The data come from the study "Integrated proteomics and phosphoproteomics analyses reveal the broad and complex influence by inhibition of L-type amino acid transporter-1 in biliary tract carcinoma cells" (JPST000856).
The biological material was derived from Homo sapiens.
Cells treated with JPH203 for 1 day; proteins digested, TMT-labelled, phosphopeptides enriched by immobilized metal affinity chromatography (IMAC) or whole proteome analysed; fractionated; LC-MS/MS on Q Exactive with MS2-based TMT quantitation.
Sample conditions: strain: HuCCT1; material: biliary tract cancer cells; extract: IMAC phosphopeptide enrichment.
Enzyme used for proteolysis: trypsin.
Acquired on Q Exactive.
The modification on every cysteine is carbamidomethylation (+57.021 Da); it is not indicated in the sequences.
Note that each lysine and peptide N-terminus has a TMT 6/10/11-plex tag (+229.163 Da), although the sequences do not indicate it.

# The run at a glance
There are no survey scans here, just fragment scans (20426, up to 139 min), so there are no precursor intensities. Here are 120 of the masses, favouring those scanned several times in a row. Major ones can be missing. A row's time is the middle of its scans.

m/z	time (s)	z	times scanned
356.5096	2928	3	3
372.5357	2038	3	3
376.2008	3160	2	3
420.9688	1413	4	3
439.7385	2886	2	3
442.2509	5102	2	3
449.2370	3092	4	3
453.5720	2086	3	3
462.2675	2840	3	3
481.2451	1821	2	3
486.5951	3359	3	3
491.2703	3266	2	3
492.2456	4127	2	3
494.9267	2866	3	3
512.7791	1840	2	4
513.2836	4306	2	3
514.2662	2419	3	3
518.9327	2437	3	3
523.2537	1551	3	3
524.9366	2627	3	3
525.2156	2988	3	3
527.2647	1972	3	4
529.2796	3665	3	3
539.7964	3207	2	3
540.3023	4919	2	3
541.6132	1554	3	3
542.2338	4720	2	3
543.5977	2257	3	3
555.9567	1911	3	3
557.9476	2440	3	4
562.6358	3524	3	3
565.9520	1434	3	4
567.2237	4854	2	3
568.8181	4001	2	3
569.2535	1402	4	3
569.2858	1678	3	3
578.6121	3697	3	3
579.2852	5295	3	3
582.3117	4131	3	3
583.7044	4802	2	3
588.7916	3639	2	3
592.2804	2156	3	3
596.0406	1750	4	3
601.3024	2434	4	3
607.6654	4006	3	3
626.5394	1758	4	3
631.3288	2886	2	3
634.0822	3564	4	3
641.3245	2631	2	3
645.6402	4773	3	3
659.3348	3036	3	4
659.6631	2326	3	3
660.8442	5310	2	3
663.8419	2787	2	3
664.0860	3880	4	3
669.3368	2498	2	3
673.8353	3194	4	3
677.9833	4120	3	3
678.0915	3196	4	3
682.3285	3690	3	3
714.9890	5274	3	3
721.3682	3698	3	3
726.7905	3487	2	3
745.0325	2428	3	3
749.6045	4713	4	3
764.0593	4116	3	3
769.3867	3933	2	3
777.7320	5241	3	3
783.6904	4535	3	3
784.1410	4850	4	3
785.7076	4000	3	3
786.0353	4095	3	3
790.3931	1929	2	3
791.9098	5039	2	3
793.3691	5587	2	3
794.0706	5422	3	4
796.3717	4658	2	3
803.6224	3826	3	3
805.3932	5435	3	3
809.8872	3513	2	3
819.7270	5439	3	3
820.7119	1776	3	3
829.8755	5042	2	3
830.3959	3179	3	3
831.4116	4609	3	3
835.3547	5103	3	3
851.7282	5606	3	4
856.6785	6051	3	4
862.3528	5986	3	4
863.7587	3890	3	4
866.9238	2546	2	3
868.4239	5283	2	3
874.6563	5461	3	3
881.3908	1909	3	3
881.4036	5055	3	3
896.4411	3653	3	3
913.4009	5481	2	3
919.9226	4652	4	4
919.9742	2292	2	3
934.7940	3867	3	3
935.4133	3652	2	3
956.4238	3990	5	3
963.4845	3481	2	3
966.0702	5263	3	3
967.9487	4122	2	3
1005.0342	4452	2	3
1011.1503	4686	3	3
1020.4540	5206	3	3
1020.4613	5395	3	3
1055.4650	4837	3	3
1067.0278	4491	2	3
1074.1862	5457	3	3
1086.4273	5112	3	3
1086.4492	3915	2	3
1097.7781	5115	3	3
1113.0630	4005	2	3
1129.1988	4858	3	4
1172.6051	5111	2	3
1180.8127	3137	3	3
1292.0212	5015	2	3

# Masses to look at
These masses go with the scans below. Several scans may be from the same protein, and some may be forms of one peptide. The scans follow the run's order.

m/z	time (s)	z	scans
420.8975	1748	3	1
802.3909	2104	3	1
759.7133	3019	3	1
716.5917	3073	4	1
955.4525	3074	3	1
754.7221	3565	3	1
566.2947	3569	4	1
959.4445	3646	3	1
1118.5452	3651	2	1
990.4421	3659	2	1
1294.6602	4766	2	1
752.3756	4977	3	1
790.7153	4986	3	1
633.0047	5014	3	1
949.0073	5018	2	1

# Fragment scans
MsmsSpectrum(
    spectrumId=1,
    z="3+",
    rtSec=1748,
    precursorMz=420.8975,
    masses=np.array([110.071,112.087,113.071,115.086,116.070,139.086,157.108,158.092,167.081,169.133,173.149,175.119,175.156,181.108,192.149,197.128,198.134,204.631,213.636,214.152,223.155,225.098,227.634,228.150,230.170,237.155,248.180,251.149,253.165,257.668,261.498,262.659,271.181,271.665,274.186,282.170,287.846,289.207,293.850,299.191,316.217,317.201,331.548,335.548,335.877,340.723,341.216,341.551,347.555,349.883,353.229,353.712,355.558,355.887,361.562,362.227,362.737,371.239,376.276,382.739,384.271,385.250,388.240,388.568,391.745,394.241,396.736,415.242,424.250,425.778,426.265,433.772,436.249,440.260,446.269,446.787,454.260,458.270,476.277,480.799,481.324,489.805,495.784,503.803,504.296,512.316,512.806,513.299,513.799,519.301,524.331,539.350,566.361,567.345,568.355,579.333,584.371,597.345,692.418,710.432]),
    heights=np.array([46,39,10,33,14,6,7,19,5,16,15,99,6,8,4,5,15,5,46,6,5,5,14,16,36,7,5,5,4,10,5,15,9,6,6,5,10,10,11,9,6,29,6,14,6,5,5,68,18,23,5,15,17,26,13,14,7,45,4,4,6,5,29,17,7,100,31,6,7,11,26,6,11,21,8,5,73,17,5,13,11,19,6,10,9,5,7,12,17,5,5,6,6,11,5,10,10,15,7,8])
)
Assigned peaks:
175.12  y1
274.19  y2
371.24  y3
317.20  b1
454.26  b2
227.63  b2(2+)
567.35  b3
362.23  b4(2+)
157.11  y1-H2O
158.09  y1-NH3
353.23  y3-H2O
440.26  y4-H3PO4
436.25  b2-H2O
353.71  b4-NH3(2+)
396.74  b5-H3PO4(2+)
289.21  a1
426.27  a2
539.35  a3
388.24  precursor-H3PO4(3+)
110.07  imm(H)
112.09  imm(R-NH3)
230.17  tag ion
Rank 1: SHLRS[+79.9663]PVR [firm]

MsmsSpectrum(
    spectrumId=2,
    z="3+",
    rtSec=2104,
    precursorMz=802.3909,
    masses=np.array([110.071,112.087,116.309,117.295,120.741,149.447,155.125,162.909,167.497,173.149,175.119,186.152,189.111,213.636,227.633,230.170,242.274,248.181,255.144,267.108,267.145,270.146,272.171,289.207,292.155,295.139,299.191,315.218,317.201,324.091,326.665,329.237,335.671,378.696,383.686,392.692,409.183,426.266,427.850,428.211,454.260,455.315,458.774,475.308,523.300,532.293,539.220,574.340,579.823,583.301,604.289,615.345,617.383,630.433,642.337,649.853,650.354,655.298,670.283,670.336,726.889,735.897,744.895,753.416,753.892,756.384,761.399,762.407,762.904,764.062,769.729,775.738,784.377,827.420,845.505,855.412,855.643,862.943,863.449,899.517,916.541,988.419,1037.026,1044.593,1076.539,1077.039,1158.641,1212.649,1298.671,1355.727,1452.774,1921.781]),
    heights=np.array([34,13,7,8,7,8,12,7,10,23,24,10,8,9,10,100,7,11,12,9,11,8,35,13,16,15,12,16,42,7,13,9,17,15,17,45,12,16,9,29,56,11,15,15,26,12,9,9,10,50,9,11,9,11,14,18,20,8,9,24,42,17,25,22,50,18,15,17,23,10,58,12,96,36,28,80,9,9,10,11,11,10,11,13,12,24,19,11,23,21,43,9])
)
Assigned peaks:
175.12  y1
272.17  y2
315.22  y3(2+)
845.51  y5
916.54  y6
458.77  y6(2+)
1044.59  y7
1158.64  y9
579.82  y9(2+)
615.35  y10(2+)
317.20  b1
454.26  b2
227.63  b2(2+)
583.30  b3
292.16  b3(2+)
670.34  b4
335.67  b4(2+)
784.38  b5
392.69  b5(2+)
855.41  b6
428.21  b6(2+)
255.14  y2-NH3
899.52  y6-NH3
1212.65  y10-NH3
649.85  y11-H3PO4(2+)
1355.73  y12-H3PO4
1452.77  y13-H3PO4
726.89  y13-H3PO4(2+)
762.41  y14-H3PO4(2+)
862.94  y16-H3PO4(2+)
326.67  b4-H2O(2+)
383.69  b5-H2O(2+)
289.21  a1
426.27  a2
642.34  a4
756.38  a5
827.42  a6
769.73  precursor-H3PO4(3+)
267.11  HE internal
455.32  KP internal
574.34  SEK internal
110.07  imm(H)
112.09  imm(R-NH3)
230.17  tag ion
650.35  y11-H3PO4(2+) 13C
762.90  y14-H3PO4(2+) 13C
863.45  y16-H3PO4(2+) 13C
Rank 1: SHESNAPGS[+79.9663]AGGQASEKPR [firm]

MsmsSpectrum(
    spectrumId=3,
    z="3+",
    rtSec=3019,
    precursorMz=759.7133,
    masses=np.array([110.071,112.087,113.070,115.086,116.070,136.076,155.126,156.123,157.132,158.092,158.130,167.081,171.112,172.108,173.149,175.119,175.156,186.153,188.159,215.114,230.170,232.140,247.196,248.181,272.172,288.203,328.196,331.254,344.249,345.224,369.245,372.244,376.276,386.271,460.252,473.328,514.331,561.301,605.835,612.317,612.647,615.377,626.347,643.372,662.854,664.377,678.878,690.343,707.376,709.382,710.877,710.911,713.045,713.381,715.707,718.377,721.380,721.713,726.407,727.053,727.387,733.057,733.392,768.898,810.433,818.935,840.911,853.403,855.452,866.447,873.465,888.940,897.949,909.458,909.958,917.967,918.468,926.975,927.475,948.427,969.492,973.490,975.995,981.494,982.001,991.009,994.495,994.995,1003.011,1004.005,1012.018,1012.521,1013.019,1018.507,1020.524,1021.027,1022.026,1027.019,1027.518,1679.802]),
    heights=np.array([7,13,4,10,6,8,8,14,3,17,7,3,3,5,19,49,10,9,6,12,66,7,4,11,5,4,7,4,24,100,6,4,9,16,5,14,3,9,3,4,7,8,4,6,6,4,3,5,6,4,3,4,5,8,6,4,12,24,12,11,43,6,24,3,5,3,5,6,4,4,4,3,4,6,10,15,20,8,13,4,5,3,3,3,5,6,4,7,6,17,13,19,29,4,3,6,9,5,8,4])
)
Assigned peaks:
175.12  y1
232.14  y2
345.22  y3
460.25  y4
561.30  y5
690.34  y6
853.40  y7
605.84  y8(2+)
662.85  y9(2+)
386.27  b1
514.33  b2
643.37  b3
158.09  y1-NH3
215.11  y2-NH3
328.20  y3-NH3
718.38  y10-H2O(2+)
768.90  y11-H3PO4(2+)
626.35  b3-NH3
726.41  b4-H3PO4
855.45  b5-H3PO4
969.49  b6-H3PO4
917.97  b11-H3PO4(2+)
615.38  a3
727.05  precursor-H3PO4(3+)
112.09  imm(R-NH3)
136.08  imm(Y)
230.17  tag ion
918.47  b11-H3PO4(2+) 13C
Rank 1: RQET[+79.9663]ENKYETDLGR [firm]

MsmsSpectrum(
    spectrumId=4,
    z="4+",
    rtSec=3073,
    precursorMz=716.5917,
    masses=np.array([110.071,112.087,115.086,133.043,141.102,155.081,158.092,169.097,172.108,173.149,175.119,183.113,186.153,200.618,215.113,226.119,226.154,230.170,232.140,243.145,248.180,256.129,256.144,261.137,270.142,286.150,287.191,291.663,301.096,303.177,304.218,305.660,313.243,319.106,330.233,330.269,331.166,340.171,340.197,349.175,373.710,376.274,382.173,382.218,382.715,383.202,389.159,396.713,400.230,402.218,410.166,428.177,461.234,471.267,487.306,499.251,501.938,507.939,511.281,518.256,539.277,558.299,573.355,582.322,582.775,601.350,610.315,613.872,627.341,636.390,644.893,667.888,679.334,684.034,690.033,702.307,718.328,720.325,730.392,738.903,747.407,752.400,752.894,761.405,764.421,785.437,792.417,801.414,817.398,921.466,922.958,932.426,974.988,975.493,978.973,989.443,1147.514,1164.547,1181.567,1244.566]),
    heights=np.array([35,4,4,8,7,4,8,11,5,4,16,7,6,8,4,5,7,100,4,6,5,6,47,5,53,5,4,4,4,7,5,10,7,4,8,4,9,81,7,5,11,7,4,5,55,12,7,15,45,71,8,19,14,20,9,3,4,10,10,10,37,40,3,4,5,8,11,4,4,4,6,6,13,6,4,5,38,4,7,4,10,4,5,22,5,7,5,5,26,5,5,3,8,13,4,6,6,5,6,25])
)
Assigned peaks:
175.12  y1
232.14  y2
303.18  y3
400.23  y4
200.62  y4(2+)
471.27  y5
558.30  y6
718.33  y7
817.40  y8
932.43  y9
989.44  y10
1147.51  y12
1244.57  y13
801.41  y14(2+)
922.96  y16(2+)
287.19  b1
402.22  b2
539.28  b3
270.14  b3(2+)
610.32  b4
305.66  b4(2+)
389.16  b5(2+)
158.09  y1-NH3
215.11  y2-NH3
286.15  y3-NH3
382.22  y4-H2O
383.20  y4-NH3
978.97  y17-NH3(2+)
261.14  b3-H2O(2+)
679.33  b5-H3PO4
340.17  b5-H3PO4(2+)
792.42  b6-H3PO4
396.71  b6-H3PO4(2+)
921.47  b7-H3PO4
461.23  b7-H3PO4(2+)
518.26  b8-H3PO4(2+)
1164.55  b9-H3PO4
582.78  b9-H3PO4(2+)
761.41  b10-H3PO4(2+)
974.99  b15-H3PO4(2+)
511.28  a3
582.32  a4
141.10  AP-CO internal
155.08  PG internal
169.10  AP internal
226.12  PAG internal
256.13  PGT internal
301.10  CSA-H2O internal
319.11  CSA internal
428.18  PGTGD internal
487.31  EK internal
601.35  NEK internal
730.39  ENEK internal
110.07  imm(H)
112.09  imm(R-NH3)
133.04  imm(C(cam))
230.17  tag ion
975.49  b15-H3PO4(2+) 13C
Rank 1: GDHAS[+79.9663]LENEKPGTGDVCSAPAGR [firm]

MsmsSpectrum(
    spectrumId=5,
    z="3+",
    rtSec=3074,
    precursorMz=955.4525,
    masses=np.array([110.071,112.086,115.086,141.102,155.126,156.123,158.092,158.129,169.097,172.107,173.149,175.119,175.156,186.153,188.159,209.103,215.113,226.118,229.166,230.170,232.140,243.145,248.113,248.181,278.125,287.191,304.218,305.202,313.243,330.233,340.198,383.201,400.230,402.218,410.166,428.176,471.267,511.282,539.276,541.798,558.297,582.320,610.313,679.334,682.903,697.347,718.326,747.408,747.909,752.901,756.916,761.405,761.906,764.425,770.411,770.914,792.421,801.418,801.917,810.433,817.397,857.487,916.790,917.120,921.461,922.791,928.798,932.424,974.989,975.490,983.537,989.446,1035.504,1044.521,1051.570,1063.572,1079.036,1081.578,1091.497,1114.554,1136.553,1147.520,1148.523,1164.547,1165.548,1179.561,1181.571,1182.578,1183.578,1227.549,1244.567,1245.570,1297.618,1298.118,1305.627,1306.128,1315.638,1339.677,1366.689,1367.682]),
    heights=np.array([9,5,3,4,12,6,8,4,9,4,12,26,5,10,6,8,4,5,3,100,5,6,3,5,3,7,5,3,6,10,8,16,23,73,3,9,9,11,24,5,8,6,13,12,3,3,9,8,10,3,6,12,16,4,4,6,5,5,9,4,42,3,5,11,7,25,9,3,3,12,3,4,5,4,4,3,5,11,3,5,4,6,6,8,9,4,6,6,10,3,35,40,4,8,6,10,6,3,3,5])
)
Assigned peaks:
175.12  y1
232.14  y2
400.23  y4
471.27  y5
558.30  y6
718.33  y7
817.40  y8
932.42  y9
989.45  y10
1147.52  y12
1244.57  y13
801.42  y14(2+)
287.19  b1
402.22  b2
539.28  b3
610.31  b4
158.09  y1-NH3
215.11  y2-NH3
383.20  y4-NH3
1227.55  y13-NH3
1182.58  y21-H3PO4(2+)
679.33  b5-H3PO4
792.42  b6-H3PO4
921.46  b7-H3PO4
1035.50  b8-H3PO4
1164.55  b9-H3PO4
761.41  b10-H3PO4(2+)
974.99  b15-H3PO4(2+)
1183.58  b19-H3PO4(2+)
511.28  a3
582.32  a4
141.10  AP-CO internal
169.10  AP internal
209.10  HA internal
226.12  PAG internal
428.18  PGTGD internal
110.07  imm(H)
112.09  imm(R-NH3)
230.17  tag ion
761.91  b10-H3PO4(2+) 13C
801.92  y14(2+) 13C
975.49  b15-H3PO4(2+) 13C
1148.52  y12 13C
1165.55  b9-H3PO4 13C
1245.57  y13 13C
Rank 1: GDHAS[+79.9663]LENEKPGTGDVCSAPAGR with an M+1 precursor [firm]

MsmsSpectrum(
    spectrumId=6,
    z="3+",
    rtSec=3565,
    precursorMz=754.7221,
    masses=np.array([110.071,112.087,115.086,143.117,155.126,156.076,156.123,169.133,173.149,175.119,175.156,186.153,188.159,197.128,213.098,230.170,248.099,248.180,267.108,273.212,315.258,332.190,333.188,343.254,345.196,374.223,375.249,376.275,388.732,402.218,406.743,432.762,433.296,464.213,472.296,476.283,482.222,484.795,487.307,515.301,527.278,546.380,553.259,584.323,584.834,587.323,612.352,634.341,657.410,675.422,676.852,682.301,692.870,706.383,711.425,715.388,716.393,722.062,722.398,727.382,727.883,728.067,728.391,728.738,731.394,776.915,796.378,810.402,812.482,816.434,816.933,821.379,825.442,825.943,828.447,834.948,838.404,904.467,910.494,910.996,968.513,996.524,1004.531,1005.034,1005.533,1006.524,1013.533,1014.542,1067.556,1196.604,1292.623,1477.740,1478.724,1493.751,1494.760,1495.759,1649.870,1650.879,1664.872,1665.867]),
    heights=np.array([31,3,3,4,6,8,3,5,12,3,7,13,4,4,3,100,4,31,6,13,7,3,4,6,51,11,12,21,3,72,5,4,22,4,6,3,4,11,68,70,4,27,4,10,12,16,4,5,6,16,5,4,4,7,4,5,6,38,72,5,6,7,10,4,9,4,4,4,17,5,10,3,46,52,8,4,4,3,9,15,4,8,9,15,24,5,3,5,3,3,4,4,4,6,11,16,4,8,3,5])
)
Assigned peaks:
376.28  y1
433.30  y2
546.38  y3
675.42  y4
812.48  y5
406.74  y5(2+)
484.80  y6(2+)
584.83  y8(2+)
692.87  y10(2+)
345.20  b1
402.22  b2
515.30  b3
612.35  b4
711.43  b5
657.41  y4-H2O
476.28  y6-NH3(2+)
727.38  y11-H3PO4(2+)
776.92  y12-H3PO4(2+)
1649.87  y13-H3PO4
825.44  y13-H3PO4(2+)
910.49  y15-H3PO4(2+)
996.52  b8-H3PO4
1067.56  b9-H3PO4
1196.60  b10-H3PO4
676.85  b11-H3PO4(2+)
374.22  a2
487.31  a3
722.06  precursor-H3PO4(3+)
169.13  PV-CO internal
197.13  PV internal
267.11  HE internal
110.07  imm(H)
112.09  imm(R-NH3)
230.17  tag ion
722.40  precursor-H3PO4(3+) 13C
727.88  y11-H3PO4(2+) 13C
728.39  y11-H3PO4(2+) 13C2
825.94  y13-H3PO4(2+) 13C
911.00  y15-H3PO4(2+) 13C
1650.88  y13-H3PO4 13C
Rank 1: DGIPVS[+79.9663]SEAERHELGK [good]

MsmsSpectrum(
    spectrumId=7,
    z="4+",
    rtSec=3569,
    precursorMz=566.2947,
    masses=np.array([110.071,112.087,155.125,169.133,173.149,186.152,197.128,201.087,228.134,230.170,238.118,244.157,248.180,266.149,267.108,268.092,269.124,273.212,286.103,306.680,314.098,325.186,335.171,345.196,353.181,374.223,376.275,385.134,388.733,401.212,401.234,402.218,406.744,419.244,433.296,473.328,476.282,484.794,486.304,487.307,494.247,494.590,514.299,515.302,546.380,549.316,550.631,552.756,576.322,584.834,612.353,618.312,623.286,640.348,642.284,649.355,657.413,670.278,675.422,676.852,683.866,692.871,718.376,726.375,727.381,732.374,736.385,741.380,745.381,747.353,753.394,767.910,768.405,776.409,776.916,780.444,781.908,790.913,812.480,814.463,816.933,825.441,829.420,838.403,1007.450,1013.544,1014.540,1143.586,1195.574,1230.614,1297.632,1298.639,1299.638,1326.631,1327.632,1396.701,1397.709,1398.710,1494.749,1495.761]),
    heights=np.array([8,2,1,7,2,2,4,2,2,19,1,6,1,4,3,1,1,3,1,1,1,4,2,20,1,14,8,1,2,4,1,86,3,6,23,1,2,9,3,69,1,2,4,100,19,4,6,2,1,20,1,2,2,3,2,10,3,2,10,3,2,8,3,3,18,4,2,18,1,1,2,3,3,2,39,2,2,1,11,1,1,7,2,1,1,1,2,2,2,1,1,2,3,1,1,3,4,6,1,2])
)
The same neutral mass as scan 6, in a different charge state and at about the same time. The peaks in common include scan 6's y2, y3, y4, y5, y5(2+), y6(2+), y8(2+) and y10(2+).
Assigned peaks:
376.28  y1
433.30  y2
546.38  y3
675.42  y4
812.48  y5
406.74  y5(2+)
484.79  y6(2+)
549.32  y7(2+)
584.83  y8(2+)
649.36  y9(2+)
692.87  y10(2+)
345.20  b1
402.22  b2
515.30  b3
612.35  b4
657.41  y4-H2O
476.28  y6-NH3(2+)
576.32  y8-NH3(2+)
640.35  y9-H2O(2+)
683.87  y10-H2O(2+)
727.38  y11-H3PO4(2+)
776.92  y12-H3PO4(2+)
825.44  y13-H3PO4(2+)
780.44  b6-H3PO4
676.85  b11-H3PO4(2+)
745.38  b12-H3PO4(2+)
374.22  a2
487.31  a3
169.13  PV-CO internal
197.13  PV internal
201.09  EA internal
267.11  HE internal
494.25  AERH internal
110.07  imm(H)
112.09  imm(R-NH3)
230.17  tag ion
Rank 1: DGIPVS[+79.9663]SEAERHELGK [fair] / DGIPVSS[+79.9663]EAERHELGK [speculative]
The doubt is over which residue is modified.

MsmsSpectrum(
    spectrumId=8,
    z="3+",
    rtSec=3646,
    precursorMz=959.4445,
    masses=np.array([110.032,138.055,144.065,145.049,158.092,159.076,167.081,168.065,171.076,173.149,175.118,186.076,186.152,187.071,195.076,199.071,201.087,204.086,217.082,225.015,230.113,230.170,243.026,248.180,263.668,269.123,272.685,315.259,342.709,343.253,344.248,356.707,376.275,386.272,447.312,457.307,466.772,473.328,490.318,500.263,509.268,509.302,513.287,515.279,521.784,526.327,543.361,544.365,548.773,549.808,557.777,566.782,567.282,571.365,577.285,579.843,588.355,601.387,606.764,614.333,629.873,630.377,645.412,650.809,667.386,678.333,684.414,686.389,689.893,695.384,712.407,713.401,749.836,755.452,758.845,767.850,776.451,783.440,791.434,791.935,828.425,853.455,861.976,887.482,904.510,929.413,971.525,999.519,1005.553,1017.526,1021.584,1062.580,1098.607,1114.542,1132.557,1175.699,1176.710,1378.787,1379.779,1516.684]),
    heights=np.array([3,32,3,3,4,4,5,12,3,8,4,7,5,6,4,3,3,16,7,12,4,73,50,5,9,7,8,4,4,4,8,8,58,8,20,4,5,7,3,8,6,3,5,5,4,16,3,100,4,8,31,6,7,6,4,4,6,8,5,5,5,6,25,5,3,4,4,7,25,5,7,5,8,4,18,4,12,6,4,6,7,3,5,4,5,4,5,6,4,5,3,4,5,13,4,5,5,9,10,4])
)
Assigned peaks:
376.28  y1
447.31  y2
544.37  y3
272.69  y3(2+)
645.41  y4
776.45  y5
904.51  y6
1005.55  y7
1062.58  y8
386.27  b1
457.31  b2
1017.53  b7
509.27  b7(2+)
1132.56  b8
566.78  b8(2+)
887.48  y6-NH3
526.33  b3-H2O
263.67  b3-H2O(2+)
712.41  b4-H2O
356.71  b4-H2O(2+)
783.44  b5-H2O
999.52  b7-H2O
500.26  b7-H2O(2+)
1114.54  b8-H2O
557.78  b8-H2O(2+)
650.81  b10-H2O(2+)
1516.68  b12-H3PO4
758.85  b12-H3PO4(2+)
159.08  AS internal
187.07  GE internal
199.07  SE-H2O internal
201.09  AE internal
217.08  SE internal
230.11  TQ internal
230.17  tag ion
567.28  b8(2+) 13C
Rank 1: RASWASEN[+0.9840]GET[+79.9663]DAEGTQMTPAK [good]

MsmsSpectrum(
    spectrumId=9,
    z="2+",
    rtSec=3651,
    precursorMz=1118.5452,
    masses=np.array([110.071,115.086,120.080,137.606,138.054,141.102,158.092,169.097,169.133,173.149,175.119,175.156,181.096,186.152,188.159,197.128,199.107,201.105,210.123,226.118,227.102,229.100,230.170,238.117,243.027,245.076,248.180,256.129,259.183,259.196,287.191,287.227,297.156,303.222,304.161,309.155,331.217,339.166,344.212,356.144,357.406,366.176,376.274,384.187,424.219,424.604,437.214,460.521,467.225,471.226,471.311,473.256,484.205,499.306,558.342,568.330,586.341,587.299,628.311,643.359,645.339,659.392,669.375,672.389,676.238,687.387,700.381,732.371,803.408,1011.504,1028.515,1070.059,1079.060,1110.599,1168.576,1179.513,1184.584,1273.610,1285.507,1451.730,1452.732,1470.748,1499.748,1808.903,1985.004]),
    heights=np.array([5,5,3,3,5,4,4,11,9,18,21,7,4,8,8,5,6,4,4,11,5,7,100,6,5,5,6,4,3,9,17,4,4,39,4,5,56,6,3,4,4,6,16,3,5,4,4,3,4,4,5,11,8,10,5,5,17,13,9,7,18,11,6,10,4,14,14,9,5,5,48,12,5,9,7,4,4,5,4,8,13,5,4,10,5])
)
Assigned peaks:
175.12  y1
304.16  y2
645.34  y5
732.37  y6
803.41  y7
1028.52  y9
331.22  b1
499.31  b3
586.34  b4
687.39  b5
158.09  y1-NH3
628.31  y5-NH3
1168.58  y11-H3PO4
1451.73  y14-H3PO4
568.33  b4-H2O
669.38  b5-H2O
1110.60  b10-H3PO4
303.22  a1
471.31  a3
558.34  a4
659.39  a5
238.12  PAS-H2O internal
256.13  PAS internal
297.16  PQA internal
384.19  PQAS internal
471.23  PMIE internal
230.17  tag ion
1452.73  y14-H3PO4 13C
Rank 1: TPASTPVSGT[+79.9663]PQASPMIER [fair] / TPASTPVS[+79.9663]GTPQASPMIER [speculative] / TPAST[+79.9663]PVSGTPQASPMIER [speculative]
The doubt is over which residue is modified.

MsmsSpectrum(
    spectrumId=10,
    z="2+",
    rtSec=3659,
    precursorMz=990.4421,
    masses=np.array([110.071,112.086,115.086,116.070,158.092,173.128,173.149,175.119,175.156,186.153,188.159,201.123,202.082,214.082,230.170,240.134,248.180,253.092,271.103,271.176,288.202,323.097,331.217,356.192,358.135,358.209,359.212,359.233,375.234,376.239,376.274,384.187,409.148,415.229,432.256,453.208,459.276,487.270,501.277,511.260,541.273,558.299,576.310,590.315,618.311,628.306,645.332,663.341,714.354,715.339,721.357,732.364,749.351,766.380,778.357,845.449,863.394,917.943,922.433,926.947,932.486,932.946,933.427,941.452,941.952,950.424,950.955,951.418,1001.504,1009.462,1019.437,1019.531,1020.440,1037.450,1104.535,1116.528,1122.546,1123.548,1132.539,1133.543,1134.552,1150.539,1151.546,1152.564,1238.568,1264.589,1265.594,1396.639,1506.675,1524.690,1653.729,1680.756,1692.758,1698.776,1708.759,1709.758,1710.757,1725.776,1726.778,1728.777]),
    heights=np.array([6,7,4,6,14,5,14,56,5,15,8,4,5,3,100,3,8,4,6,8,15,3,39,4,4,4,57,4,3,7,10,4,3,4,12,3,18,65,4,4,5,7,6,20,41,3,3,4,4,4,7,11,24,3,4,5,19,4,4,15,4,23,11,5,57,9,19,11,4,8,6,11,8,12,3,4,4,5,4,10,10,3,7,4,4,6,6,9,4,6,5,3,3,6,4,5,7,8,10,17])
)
Assigned peaks:
175.12  y1
288.20  y2
375.23  y3
432.26  y4
576.31  y6
663.34  y7
359.21  b1
487.27  b2
618.31  b3
749.35  b4
863.39  b5
950.42  b6
1037.45  b7
1150.54  b8
158.09  y1-NH3
271.18  y2-NH3
358.21  y3-NH3
415.23  y4-NH3
501.28  y5-H2O
558.30  y6-H2O
645.33  y7-H2O
732.36  y8-H3PO4
845.45  y9-H3PO4
932.49  y10-H3PO4
1133.54  y12-H3PO4
1264.59  y13-H3PO4
1020.44  b7-NH3
1132.54  b8-H2O
331.22  a1
459.28  a2
590.32  a3
721.36  a4
922.43  a6
1009.46  a7
1122.55  a8
941.45  precursor-H3PO4(2+)
173.13  SI-CO internal
201.12  SI internal
202.08  NS internal
112.09  imm(R-NH3)
230.17  tag ion
1123.55  a8 13C
1134.55  y12-H3PO4 13C
1265.59  y13-H3PO4 13C
Rank 1: EQMMNSSIS[+79.9663]SGSGSLR [fair] / EQMMNSSISS[+79.9663]GSGSLR [speculative] / EQMMNSSISSGS[+79.9663]GSLR [speculative]
The doubt is over which residue is modified.

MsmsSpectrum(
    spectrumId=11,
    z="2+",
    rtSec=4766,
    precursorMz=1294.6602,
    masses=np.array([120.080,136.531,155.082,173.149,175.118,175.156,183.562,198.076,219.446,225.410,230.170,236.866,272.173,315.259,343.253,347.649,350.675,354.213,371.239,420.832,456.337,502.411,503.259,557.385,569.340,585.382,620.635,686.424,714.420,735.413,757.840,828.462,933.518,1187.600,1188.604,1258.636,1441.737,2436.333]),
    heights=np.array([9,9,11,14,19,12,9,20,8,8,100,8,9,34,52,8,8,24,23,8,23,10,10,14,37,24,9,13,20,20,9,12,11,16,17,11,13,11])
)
Assigned peaks:
175.12  y1
371.24  y3
569.34  y5
343.25  b1
456.34  b2
585.38  b3
714.42  b4
828.46  b5
1187.60  b8
1258.64  b9
354.21  y3-NH3
735.41  y7-H3PO4
933.52  y9-H3PO4
1441.74  b11-NH3
315.26  a1
557.39  a3
686.42  a4
230.17  tag ion
1188.60  b8 13C
Rank 1: LLEENETEAVTVPTPS[+79.9663]PTPVR [good]

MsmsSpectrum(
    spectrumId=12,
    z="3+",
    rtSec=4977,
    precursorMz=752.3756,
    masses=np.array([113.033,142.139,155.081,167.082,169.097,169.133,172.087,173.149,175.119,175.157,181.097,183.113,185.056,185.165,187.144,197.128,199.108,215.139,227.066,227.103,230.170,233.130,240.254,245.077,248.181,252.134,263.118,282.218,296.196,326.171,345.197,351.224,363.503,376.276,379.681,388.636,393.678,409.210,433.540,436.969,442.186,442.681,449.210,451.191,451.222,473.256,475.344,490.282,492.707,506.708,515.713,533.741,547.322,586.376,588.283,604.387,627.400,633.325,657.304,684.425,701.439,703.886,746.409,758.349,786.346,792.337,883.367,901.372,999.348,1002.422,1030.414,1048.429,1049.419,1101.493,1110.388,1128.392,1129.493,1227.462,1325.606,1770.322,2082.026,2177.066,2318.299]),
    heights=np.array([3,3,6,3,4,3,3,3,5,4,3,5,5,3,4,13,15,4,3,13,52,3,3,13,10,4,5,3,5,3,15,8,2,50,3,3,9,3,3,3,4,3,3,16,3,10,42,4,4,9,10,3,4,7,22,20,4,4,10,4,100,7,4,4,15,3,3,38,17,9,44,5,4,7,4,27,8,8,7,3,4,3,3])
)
Assigned peaks:
376.28  y1
475.34  y2
604.39  y3
701.44  y4
351.22  y4(2+)
345.20  b1
473.26  b2
588.28  b3
999.35  b6
1128.39  b7
1227.46  b8
586.38  y3-H2O
657.30  b4-H3PO4
786.35  b5-H3PO4
901.37  b6-H3PO4
1030.41  b7-H3PO4
1110.39  b7-H2O
1129.49  b8-H3PO4
187.14  LT-CO internal
197.13  LT-H2O internal
199.11  PE-CO internal
215.14  LT internal
227.07  ED-H2O internal
227.10  PE internal
245.08  ED internal
326.17  PEV internal
230.17  tag ion
Rank 1: DQDS[+79.9663]EDEVLTIPEVK [firm]

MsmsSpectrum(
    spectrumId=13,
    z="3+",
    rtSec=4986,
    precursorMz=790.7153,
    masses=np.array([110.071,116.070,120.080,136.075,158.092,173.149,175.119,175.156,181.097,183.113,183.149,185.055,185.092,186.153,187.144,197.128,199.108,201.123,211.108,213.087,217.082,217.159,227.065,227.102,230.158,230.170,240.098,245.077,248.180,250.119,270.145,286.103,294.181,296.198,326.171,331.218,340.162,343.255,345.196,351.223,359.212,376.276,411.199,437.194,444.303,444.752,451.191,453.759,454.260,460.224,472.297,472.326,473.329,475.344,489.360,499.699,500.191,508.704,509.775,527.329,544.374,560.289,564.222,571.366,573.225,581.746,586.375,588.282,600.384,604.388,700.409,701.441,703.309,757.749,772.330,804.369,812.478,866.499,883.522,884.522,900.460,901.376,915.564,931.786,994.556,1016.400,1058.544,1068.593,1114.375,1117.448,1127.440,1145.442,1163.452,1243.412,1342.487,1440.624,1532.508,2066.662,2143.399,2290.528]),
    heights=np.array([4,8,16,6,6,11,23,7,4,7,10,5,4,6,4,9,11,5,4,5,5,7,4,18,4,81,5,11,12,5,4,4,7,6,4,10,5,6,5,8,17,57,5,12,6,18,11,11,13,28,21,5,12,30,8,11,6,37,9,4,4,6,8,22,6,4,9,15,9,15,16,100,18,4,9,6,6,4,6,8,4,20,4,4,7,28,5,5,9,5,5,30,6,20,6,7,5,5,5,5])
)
Compared with scan 12, this peptide measures about 115.02 Da heavier. Recurring here: scan 12's b1, y1, y2, y3, y4 and y4(2+). Shifted by that mass: scan 12's b2 to 588.28 (b3 here), b3 to 703.31 (b4 here), b6 to 1114.38 (b7 here), b7 to 1243.41 (b8 here), b8 to 1342.49 (b9 here).
Assigned peaks:
376.28  y1
475.34  y2
604.39  y3
701.44  y4
351.22  y4(2+)
915.56  y6
345.20  b1
460.22  b2
588.28  b3
703.31  b4
1114.38  b7
1243.41  b8
1342.49  b9
586.38  y3-H2O
294.18  y3-NH3(2+)
772.33  b5-H3PO4
901.38  b6-H3PO4
1016.40  b7-H3PO4
1145.44  b8-H3PO4
560.29  a3
326.17  PEV internal
230.17  tag ion
Rank 1: DDQDS[+79.9663]EDEVLTIPEVK [firm]

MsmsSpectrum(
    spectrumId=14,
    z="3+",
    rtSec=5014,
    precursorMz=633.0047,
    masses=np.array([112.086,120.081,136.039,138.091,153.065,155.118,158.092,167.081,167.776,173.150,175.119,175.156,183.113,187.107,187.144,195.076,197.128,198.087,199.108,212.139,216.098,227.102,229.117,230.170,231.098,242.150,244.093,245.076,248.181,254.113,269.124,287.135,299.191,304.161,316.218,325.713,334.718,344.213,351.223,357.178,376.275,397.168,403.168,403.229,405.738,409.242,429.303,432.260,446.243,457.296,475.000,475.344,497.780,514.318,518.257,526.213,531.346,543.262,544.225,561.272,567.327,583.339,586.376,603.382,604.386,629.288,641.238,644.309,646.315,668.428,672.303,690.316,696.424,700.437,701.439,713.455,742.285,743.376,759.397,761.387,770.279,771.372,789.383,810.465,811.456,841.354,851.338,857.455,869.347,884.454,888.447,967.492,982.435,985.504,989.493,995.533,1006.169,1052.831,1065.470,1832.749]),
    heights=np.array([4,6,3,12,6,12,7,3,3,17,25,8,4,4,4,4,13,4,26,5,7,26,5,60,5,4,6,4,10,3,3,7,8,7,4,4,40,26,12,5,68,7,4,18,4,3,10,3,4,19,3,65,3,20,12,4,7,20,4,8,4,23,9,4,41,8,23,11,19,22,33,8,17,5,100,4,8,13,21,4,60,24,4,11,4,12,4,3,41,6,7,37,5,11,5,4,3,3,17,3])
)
Relative to scan 12, this peptide measures about 358.11 Da lighter. Shared peaks include scan 12's y1, y2, y3, y4 and y4(2+). Moved by the same mass: scan 12's b6 to 641.24 (b3 here), b7 to 770.28 (b4 here), b8 to 869.35 (b5 here).
Assigned peaks:
376.28  y1
475.34  y2
604.39  y3
701.44  y4
351.22  y4(2+)
397.17  b1
526.21  b2
641.24  b3
770.28  b4
869.35  b5
982.44  b6
586.38  y3-H2O
543.26  b3-H3PO4
672.30  b4-H3PO4
771.37  b5-H3PO4
851.34  b5-H2O
884.45  b6-H3PO4
985.50  b7-H3PO4
1065.47  b7-H2O
742.29  a4
841.35  a5
199.11  PE-CO internal
227.10  PE internal
229.12  EV internal
245.08  ED internal
230.17  tag ion
Rank 1: S[+79.9663]EDEVLTIPEVK [firm]

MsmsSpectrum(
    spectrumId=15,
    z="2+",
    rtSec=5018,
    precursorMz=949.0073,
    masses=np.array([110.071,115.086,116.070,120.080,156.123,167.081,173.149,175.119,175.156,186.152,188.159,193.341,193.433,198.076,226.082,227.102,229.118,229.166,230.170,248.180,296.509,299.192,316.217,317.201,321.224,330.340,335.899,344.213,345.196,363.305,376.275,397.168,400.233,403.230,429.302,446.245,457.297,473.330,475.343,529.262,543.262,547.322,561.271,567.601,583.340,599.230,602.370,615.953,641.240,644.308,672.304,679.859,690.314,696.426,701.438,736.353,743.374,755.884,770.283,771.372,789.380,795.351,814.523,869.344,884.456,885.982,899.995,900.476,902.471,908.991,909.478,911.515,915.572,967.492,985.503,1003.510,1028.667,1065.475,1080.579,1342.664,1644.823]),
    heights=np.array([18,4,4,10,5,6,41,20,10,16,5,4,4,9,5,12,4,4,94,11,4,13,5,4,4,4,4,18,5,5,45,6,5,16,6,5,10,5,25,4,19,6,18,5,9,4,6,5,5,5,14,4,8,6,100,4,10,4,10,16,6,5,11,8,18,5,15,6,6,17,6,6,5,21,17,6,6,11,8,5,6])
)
The same neutral mass as scan 14, in a different charge state and at about the same time. The peaks in common include scan 14's b1, b3, b4, b5, y1, y2 and y4.
Assigned peaks:
376.28  y1
475.34  y2
701.44  y4
814.52  y5
915.57  y6
397.17  b1
641.24  b3
770.28  b4
869.34  b5
543.26  b3-H3PO4
672.30  b4-H3PO4
771.37  b5-H3PO4
884.46  b6-H3PO4
985.50  b7-H3PO4
1065.48  b7-H2O
230.17  tag ion
Rank 1: S[+79.9663]EDEVLTIPEVK [firm]

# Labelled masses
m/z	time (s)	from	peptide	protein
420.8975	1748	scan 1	SHLRS[+79.9663]PVR	MIDEAS
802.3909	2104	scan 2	SHESNAPGS[+79.9663]AGGQASEKPR	MIDEAS
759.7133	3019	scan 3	RQET[+79.9663]ENKYETDLGR	SHANK2
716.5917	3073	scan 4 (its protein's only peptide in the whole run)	GDHAS[+79.9663]LENEKPGTGDVCSAPAGR	RFTN1 (rests on one peptide)
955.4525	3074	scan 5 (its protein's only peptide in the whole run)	GDHAS[+79.9663]LENEKPGTGDVCSAPAGR with an M+1 precursor	RFTN1 (rests on one peptide)
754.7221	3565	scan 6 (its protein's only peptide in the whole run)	DGIPVS[+79.9663]SEAERHELGK	ERGIC3 (rests on one peptide)
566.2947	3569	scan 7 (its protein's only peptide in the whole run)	DGIPVS[+79.9663]SEAERHELGK (site uncertain)	ERGIC3 (rests on one peptide)
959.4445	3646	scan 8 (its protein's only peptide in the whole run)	RASWASEN[+0.9840]GET[+79.9663]DAEGTQMTPAK	GTF3C1 (rests on one peptide)
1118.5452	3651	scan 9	TPASTPVSGT[+79.9663]PQASPMIER (site uncertain)	BAIAP2L1
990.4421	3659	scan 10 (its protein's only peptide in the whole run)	EQMMNSSIS[+79.9663]SGSGSLR (site uncertain)	DLG1 (rests on one peptide)
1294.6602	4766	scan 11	LLEENETEAVTVPTPS[+79.9663]PTPVR	BAIAP2L1
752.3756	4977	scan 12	DQDS[+79.9663]EDEVLTIPEVK	IGF2R
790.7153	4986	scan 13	DDQDS[+79.9663]EDEVLTIPEVK	IGF2R
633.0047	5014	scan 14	S[+79.9663]EDEVLTIPEVK	IGF2R
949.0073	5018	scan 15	S[+79.9663]EDEVLTIPEVK	IGF2R

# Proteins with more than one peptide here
- Scans 1 and 2: 2 peptides of Mitotic deacetylase-associated SANT domain protein (MIDEAS, Q6PJG2). These scans cover residues 632-639 and 988-1006 of its 1045 residues.
- Scans 9 and 11: 2 peptides of BAR/IMD domain-containing adapter protein 2-like 1 (BAIAP2L1, Q9UHR4). These scans cover residues 248-266 and 399-419 of its 511 residues.
- Scans 12, 13, 14 and 15: 3 peptides of Cation-independent mannose-6-phosphate receptor (IGF2R, P11717). These scans cover residues 2405-2420 of its 2491 residues.